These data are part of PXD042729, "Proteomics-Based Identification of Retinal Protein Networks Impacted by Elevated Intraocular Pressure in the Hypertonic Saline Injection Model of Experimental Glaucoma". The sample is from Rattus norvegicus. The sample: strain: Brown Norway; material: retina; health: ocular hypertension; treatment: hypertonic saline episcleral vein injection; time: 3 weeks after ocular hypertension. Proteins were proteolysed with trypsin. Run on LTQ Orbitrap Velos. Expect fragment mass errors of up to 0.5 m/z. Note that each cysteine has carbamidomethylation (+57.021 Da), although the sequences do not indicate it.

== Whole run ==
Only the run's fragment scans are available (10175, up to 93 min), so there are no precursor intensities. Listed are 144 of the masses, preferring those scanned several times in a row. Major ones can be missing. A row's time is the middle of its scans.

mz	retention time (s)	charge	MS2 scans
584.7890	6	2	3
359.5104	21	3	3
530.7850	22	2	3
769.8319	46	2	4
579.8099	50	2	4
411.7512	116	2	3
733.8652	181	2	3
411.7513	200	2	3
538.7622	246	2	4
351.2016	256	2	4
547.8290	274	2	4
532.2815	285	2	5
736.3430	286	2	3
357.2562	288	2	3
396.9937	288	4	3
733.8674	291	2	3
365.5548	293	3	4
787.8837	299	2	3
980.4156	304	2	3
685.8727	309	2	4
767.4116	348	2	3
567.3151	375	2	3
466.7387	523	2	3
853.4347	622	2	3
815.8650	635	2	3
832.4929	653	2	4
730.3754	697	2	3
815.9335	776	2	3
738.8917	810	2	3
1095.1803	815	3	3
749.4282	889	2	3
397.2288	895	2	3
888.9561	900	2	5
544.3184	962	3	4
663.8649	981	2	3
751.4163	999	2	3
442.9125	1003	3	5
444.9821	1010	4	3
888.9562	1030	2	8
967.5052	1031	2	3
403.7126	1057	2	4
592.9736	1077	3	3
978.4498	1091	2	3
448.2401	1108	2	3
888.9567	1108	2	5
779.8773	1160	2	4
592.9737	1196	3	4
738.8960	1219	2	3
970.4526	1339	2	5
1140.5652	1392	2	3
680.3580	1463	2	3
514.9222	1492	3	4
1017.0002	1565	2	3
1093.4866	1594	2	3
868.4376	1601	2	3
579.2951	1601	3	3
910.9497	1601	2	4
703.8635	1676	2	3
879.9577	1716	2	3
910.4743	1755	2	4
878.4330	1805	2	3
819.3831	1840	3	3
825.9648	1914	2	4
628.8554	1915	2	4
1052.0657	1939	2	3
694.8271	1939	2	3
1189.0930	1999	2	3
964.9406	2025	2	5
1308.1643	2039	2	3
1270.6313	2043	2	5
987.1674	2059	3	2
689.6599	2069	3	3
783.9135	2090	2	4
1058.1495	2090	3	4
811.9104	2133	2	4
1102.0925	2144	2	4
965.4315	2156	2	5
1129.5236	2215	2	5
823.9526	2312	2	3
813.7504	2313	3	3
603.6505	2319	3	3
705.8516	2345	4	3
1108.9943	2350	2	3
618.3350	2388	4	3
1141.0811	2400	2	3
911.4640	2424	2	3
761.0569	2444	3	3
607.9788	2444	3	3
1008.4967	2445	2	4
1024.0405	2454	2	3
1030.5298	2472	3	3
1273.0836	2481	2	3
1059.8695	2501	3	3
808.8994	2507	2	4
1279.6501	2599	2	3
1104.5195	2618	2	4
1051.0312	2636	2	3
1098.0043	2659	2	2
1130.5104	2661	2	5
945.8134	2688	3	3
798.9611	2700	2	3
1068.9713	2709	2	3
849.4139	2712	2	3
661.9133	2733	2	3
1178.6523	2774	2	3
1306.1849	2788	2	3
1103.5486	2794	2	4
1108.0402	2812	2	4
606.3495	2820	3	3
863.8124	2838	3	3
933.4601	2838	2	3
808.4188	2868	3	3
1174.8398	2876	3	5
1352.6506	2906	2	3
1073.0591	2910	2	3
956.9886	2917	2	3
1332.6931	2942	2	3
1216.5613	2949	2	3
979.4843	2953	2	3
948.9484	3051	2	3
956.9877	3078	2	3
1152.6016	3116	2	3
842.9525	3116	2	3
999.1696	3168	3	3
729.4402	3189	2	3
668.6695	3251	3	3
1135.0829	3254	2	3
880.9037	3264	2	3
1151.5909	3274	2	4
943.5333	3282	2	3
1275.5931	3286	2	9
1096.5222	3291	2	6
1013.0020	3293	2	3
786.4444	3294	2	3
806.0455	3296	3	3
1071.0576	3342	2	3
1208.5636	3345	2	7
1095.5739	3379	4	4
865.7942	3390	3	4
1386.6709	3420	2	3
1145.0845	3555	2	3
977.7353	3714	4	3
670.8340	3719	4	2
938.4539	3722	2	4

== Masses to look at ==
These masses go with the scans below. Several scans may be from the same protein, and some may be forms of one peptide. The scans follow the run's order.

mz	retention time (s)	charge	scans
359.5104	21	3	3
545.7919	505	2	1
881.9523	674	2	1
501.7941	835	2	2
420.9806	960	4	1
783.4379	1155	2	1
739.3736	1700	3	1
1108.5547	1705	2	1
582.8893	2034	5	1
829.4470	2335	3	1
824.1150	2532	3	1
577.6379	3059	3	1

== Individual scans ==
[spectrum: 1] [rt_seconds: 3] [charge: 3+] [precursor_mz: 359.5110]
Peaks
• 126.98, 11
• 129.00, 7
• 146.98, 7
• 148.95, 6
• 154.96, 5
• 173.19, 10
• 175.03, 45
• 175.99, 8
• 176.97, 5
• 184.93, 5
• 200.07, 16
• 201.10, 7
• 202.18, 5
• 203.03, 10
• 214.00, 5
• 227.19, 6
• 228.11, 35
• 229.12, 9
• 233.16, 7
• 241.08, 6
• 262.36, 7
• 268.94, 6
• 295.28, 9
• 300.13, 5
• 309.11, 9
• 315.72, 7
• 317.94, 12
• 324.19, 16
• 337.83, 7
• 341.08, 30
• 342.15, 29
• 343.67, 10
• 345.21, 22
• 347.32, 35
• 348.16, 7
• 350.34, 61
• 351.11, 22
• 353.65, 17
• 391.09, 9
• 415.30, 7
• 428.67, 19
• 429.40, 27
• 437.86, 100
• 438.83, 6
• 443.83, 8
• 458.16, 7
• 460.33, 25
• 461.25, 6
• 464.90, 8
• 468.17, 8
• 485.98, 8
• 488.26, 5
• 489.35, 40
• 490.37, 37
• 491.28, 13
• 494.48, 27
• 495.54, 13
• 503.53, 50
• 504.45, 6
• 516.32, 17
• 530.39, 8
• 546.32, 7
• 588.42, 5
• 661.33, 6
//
Call: MAAADSVQQR (85%); alternatively another sequence or form (15%)
Annotation: y1 or a2 (175.03), b2 (203.03), y5++ (309.11), b4 (345.21), parent-H2O+++ (353.65), y8++ (437.86), b5 (460.33), b5 13C (461.25), y4 (530.39)

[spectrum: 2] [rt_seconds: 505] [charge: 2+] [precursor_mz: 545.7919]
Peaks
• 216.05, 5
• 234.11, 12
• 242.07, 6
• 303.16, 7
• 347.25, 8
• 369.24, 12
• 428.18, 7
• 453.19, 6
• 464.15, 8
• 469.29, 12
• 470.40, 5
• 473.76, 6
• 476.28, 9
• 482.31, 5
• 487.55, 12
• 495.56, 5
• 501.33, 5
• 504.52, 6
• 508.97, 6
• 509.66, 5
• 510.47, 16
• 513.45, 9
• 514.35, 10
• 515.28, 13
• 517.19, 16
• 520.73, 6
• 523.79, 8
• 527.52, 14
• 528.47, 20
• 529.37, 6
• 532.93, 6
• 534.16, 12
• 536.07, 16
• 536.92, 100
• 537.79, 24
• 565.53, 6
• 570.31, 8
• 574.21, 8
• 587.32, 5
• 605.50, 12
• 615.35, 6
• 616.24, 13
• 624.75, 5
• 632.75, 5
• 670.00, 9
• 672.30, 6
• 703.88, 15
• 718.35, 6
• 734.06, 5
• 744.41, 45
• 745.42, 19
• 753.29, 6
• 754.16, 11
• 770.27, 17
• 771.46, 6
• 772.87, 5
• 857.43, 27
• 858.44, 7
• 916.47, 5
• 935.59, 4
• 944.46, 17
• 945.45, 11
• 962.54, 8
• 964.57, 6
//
Call: RTVEEELSK (99%)
Annotation: y2-H2O (216.05), y2 (234.11), y5++ (303.16), y3 (347.25), b4-NH3 (469.29), b4-NH3 13C (470.40), y4 (476.28), parent-H2O++ (536.92), b5 (615.35), b6 (744.41), b6 13C (745.42), b7 (857.43), b7 13C (858.44), b8 (944.46), b8 13C (945.45)

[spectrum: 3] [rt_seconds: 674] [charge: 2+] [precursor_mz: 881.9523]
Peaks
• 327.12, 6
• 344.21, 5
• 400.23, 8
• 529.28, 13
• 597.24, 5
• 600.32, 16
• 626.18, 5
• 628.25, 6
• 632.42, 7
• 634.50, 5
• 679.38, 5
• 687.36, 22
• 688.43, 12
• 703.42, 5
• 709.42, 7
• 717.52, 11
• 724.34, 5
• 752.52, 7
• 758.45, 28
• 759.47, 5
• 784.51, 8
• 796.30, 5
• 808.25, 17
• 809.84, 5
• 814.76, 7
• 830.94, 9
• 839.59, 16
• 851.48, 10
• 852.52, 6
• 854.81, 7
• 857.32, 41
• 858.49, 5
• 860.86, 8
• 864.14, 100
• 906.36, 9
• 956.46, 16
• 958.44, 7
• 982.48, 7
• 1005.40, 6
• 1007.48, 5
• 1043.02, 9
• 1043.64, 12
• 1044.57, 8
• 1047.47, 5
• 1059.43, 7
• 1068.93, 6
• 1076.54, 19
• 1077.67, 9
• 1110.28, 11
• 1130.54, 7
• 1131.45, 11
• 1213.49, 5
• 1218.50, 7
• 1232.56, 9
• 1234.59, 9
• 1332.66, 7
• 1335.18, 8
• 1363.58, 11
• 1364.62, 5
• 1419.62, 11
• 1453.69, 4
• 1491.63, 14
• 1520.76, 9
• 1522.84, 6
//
Call: NKTSTTSSVVASAEQPR (99%)
Annotation: b3-NH3 (327.12), b3 (344.21), y3 (400.23), y4 (529.28), y5 (600.32), y6 (687.36), y6 13C (688.43), b7-NH3 (703.42), y7 (758.45), y7 13C (759.47), y8 (857.32), y8 13C (858.49), b9 (906.36), y9 (956.46), b10 (1005.40), y10 (1043.64), y10 13C (1044.57), b11-NH3 (1059.43), b11 (1076.54), b11 13C (1077.67), y11 (1130.54), y12-H2O (1213.49), b13 (1234.59), y13 (1332.66), b14 (1363.58), b14 13C (1364.62), y14 (1419.62), b15 (1491.63), y15 (1520.76)

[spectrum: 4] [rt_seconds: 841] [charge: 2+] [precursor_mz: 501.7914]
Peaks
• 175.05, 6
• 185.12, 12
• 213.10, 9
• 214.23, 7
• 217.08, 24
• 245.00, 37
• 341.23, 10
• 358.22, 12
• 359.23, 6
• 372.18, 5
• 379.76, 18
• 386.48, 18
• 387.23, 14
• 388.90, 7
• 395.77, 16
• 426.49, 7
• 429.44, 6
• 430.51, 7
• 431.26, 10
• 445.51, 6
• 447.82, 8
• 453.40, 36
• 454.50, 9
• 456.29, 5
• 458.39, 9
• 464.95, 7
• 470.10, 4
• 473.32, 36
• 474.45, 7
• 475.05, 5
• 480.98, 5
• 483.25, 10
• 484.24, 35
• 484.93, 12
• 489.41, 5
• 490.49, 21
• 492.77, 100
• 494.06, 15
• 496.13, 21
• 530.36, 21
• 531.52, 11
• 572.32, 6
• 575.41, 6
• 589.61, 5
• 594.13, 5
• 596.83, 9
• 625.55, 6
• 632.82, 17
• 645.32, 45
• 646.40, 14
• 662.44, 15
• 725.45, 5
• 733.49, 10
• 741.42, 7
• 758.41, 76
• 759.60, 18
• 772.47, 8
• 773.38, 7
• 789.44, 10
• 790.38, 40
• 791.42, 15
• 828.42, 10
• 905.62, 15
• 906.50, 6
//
Call: PFLDVQKR (99%)
Annotation: y1 (175.05), a2 (217.08), b2 (245.00), b3 (358.22), y6++ (379.76), y3 (431.26), y7++ (453.40), b4 (473.32), b4 13C (474.45), parent-H2O++ (492.77), y4 (530.36), b5 (572.32), y5 (645.32), y5 13C (646.40), y6-NH3 (741.42), y6 (758.41), y6 13C (759.60), b7 (828.42), y7 (905.62), y7 13C (906.50)

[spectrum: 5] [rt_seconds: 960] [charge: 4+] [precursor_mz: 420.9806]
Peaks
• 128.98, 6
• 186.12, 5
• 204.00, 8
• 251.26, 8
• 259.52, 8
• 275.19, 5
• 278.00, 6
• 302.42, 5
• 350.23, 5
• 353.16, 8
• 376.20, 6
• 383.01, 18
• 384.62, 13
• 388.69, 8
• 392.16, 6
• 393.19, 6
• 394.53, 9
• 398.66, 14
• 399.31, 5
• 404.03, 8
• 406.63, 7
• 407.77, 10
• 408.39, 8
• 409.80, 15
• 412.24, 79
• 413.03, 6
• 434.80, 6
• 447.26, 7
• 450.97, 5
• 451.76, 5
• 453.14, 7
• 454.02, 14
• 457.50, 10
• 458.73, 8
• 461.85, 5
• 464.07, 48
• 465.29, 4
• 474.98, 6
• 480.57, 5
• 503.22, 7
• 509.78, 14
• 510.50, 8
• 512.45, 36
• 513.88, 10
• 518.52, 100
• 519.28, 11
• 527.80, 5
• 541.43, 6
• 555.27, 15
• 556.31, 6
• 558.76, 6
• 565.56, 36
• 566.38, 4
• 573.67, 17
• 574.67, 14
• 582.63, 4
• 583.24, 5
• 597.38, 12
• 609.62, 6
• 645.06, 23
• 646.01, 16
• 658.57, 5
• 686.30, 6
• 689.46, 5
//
Call: KYTAAQLHLHWGQK (99%)
Annotation: b7++ or b10+++ (388.69), b4-NH3 (447.26), b8++ (457.50), y12+++ or b4 (464.07), y8++ (509.78), b13+++ (512.45), b9++ (513.88), y4 or y13+++ (518.52), y11++ (645.06)

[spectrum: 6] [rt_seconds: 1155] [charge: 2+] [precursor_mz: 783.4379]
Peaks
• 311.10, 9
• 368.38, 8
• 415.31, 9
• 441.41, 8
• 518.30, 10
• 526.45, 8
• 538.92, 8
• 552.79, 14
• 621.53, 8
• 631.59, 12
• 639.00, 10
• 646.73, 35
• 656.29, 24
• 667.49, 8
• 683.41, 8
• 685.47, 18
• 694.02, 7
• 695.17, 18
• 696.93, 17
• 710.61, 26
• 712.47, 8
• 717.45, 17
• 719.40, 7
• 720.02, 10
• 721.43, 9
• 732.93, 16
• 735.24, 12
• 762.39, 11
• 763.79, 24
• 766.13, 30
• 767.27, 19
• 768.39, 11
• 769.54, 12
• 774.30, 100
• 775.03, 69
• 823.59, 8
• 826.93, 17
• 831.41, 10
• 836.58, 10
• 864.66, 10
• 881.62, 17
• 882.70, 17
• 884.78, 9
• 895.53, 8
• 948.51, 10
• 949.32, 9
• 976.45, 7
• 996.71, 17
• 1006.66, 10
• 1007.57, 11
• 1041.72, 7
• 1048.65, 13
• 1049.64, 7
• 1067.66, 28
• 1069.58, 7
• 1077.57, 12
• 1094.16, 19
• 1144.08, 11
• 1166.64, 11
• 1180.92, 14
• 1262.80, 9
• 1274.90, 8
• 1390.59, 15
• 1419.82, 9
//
Call: LGSQLADLHLENKK (99%)
Annotation: b4-H2O (368.38), y7++ (441.41), y4 (518.30), y5 (631.59), b12++ (646.73), b7-H2O (667.49), b7 (685.47), b13++ (710.61), parent-H2O++ (774.30), y7 (881.62), y8 (996.71), b10 (1048.65), y9 (1067.66), b12-NH3 (1274.90), b13 (1419.82)

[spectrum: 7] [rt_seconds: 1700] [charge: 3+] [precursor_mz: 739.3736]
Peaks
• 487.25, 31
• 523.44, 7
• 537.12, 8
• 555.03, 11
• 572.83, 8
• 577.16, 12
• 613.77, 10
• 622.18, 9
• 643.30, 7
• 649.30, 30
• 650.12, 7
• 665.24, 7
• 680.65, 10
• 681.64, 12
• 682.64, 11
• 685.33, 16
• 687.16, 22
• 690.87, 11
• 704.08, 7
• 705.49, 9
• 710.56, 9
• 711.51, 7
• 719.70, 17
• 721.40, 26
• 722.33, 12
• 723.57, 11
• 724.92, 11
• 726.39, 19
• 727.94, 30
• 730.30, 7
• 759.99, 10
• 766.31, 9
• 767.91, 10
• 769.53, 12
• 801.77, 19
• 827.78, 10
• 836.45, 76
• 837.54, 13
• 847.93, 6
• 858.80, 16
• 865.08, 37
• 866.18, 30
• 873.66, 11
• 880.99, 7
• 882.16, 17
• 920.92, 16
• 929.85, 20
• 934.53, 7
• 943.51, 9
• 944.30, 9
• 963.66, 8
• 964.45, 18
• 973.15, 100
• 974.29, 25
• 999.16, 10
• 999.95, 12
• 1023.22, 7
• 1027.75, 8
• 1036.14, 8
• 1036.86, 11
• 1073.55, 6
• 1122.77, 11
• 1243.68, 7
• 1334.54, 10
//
Call: TGISEGHTVYVVHDGFEGLAK (99%)
Annotation: y9++ (487.25), b10++ (523.44), y10++ (537.12), b11++ (572.83), y16+++ or y11-H2O++ (577.16), b12++ (622.18), b13++ or b20+++ (690.87), y7 (721.40), y7 13C (722.33), y14++ or b15-H2O++ (767.91), y8 or y15++ (836.45), y16++ (865.08), b9 (882.16), y17++ (929.85), b18-H2O++ (934.53), b18++ (943.51), y18++ or y9 (973.15), b19++ (999.95), b12 (1243.68), y12 (1334.54)

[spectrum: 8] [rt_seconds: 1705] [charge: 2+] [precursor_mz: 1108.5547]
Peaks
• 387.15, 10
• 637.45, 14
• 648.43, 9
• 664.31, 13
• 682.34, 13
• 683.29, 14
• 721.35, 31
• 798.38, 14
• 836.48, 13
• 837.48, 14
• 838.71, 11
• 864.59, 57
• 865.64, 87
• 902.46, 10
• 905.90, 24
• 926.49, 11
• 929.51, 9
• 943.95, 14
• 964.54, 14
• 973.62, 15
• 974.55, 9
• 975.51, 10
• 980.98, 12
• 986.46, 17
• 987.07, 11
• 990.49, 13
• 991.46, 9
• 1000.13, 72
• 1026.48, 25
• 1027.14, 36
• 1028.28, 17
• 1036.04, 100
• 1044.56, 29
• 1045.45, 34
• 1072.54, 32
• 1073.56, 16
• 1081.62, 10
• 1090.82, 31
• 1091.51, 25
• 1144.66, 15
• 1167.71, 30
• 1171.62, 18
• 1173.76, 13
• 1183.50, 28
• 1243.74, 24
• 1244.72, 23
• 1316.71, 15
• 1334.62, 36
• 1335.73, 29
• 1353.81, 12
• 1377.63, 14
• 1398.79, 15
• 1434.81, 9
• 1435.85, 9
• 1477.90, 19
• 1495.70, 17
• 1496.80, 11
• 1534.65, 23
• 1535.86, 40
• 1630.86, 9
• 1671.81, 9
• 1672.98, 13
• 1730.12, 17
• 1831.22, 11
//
Same neutral mass as scan 7, in a different charge state and at about the same time. Recurring here: that scan's b12, b19++, y7, y12 and y17++.
Call: TGISEGHTVYVVHDGFEGLAK (99%)
Annotation: y6 or b7-H2O (664.31), b7 (682.34), y7 (721.35), y8 (836.48), y17++ (929.51), b19++ (1000.13), b10 (1045.45), y10 (1072.54), y10 13C (1073.56), b11 (1144.66), y11 (1171.62), b12 (1243.74), b12 13C (1244.72), y12 (1334.62), y12 13C (1335.73), b14 (1495.70), b14 13C (1496.80), b15-H2O or y14 (1534.65), y15 (1671.81)

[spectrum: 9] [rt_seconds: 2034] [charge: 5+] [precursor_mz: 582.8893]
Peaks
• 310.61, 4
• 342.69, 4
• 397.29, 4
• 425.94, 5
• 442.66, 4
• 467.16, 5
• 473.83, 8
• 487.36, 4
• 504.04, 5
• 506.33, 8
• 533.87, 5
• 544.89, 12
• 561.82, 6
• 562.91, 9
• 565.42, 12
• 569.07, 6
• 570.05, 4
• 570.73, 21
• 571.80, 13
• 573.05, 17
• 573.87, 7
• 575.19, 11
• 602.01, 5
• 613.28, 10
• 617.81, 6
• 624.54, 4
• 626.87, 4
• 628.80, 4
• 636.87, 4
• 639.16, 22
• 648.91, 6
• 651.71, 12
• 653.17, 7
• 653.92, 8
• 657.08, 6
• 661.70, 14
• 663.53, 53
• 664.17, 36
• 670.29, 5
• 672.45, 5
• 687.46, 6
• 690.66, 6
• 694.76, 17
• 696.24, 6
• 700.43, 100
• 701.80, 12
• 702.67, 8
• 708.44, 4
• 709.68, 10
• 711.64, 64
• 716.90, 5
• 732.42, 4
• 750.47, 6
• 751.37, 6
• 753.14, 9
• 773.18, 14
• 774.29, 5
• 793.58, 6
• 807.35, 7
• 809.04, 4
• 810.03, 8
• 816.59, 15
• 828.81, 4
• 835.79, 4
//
Call: not identified

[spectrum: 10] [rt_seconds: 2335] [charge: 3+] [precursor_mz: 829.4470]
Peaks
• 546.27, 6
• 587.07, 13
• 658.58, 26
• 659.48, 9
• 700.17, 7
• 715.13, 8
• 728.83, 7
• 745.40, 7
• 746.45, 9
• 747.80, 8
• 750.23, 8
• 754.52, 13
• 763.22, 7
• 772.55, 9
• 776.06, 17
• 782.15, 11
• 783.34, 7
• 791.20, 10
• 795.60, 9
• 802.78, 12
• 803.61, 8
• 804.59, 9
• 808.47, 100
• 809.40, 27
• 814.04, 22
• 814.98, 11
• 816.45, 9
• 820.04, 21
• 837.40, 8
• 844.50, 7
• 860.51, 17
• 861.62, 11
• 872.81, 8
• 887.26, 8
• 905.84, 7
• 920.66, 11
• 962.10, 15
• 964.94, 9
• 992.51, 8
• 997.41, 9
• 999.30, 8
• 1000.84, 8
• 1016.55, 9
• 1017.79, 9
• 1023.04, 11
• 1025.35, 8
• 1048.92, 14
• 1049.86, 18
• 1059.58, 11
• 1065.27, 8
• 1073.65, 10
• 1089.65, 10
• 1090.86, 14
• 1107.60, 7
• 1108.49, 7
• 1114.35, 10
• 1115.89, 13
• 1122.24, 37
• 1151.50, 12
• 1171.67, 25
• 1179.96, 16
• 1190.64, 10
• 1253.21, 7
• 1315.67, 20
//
Call: KGESVM[Oxidation]VLPTLPEEEAKQLFPK (90%)
Annotation: y11++ (658.58), y12++ (715.13), y14++ (814.04), b8 (860.51), b8 13C (861.62), b19++ (1048.92), y9 (1089.65), b20++ (1122.24), y20++ (1151.50), b11 (1171.67), y21++ (1179.96), y11 (1315.67)

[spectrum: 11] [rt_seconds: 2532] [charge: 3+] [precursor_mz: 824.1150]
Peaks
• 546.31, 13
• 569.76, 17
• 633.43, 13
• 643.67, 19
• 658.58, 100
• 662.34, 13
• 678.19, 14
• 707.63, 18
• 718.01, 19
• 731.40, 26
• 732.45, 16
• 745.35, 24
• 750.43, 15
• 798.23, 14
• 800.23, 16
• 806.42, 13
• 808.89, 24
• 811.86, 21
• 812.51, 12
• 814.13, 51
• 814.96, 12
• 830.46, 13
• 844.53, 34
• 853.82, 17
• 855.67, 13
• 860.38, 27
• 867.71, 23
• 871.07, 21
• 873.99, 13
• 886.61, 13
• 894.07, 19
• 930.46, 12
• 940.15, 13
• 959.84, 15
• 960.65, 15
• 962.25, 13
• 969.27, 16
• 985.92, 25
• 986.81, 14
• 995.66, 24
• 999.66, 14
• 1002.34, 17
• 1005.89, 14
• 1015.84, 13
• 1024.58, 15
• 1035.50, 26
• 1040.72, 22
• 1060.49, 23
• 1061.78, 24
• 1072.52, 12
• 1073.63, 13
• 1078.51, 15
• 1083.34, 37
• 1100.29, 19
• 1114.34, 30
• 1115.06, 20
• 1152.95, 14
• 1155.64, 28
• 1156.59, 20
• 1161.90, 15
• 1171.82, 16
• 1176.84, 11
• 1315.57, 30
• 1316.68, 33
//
Against scan 10, the neutral mass is about 16.00 Da lighter. Recurring here: that scan's y11, y11++ and y14++. Moved by the same mass, divided by the ion's charge: scan 10's b8 to 844.53, b11 to 1155.64, b19++ to 1040.72, b20++ to 1114.34, y21++ to 1171.82.
Call: KGESVMVLPTLPEEEAKQLFPK (99%)
Annotation: y11++ (658.58), b7 (731.40), b7 13C (732.45), y14++ (814.13), b8 (844.53), b10-H2O (1024.58), b19++ (1040.72), y19++ (1078.51), b20++ (1114.34), b11 (1155.64), b11 13C (1156.59), y21++ (1171.82), y11 (1315.57)

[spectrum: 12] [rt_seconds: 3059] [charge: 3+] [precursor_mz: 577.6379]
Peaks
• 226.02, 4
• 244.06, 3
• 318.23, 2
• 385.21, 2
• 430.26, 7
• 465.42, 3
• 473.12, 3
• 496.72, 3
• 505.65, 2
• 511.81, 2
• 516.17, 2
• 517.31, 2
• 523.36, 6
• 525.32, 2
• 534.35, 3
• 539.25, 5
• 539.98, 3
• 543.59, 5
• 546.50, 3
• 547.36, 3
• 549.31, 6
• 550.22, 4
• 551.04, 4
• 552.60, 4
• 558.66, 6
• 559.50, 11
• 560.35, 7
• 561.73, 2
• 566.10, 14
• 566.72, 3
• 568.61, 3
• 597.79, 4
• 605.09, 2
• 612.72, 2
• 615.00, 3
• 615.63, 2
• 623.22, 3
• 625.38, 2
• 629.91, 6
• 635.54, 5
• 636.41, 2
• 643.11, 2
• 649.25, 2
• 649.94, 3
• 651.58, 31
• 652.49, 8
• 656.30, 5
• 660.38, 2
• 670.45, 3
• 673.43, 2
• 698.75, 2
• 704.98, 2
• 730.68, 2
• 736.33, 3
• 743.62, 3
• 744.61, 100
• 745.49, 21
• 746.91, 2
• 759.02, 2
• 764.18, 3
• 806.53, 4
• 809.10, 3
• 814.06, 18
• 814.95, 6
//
Call: NEWGSLLEELVKEGK (99%)
Annotation: b2 (244.06), b3 (430.26), y12++ (651.58), y6 (673.43), y13++ (744.61)

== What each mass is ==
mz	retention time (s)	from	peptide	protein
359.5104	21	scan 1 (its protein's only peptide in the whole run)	MAAADSVQQR	Srrm1 (rests on one peptide)
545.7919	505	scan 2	RTVEEELSK	Ppp1r2
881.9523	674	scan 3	NKTSTTSSVVASAEQPR	Ppp1r2
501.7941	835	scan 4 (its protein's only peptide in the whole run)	PFLDVQKR	NADH dehydrogenase [ubiquinone] iron-sulfur protein 5 (A6IS32) (rests on one peptide)
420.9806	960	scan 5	KYTAAQLHLHWGQK	Ca14
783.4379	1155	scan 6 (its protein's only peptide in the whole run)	LGSQLADLHLENKK	Fn3krp (rests on one peptide)
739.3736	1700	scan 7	TGISEGHTVYVVHDGFEGLAK	Pfkl
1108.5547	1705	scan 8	TGISEGHTVYVVHDGFEGLAK	Pfkl
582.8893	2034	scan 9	unknown	-
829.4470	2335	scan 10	KGESVM[Oxidation]VLPTLPEEEAKQLFPK	Prdx6
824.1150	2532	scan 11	KGESVMVLPTLPEEEAKQLFPK	Prdx6
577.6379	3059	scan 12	NEWGSLLEELVKEGK	Pfkl

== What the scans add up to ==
- Scans 2 and 3: 2 peptides of Protein phosphatase inhibitor 2 (Ppp1r2, P50411). These scans cover residues 17-42 of its 205 residues.
- Scans 7, 8 and 12: 2 peptides of ATP-dependent 6-phosphofructokinase, liver type (Pfkl, P30835). These scans cover residues 130-144 and 424-444 of its 780 residues.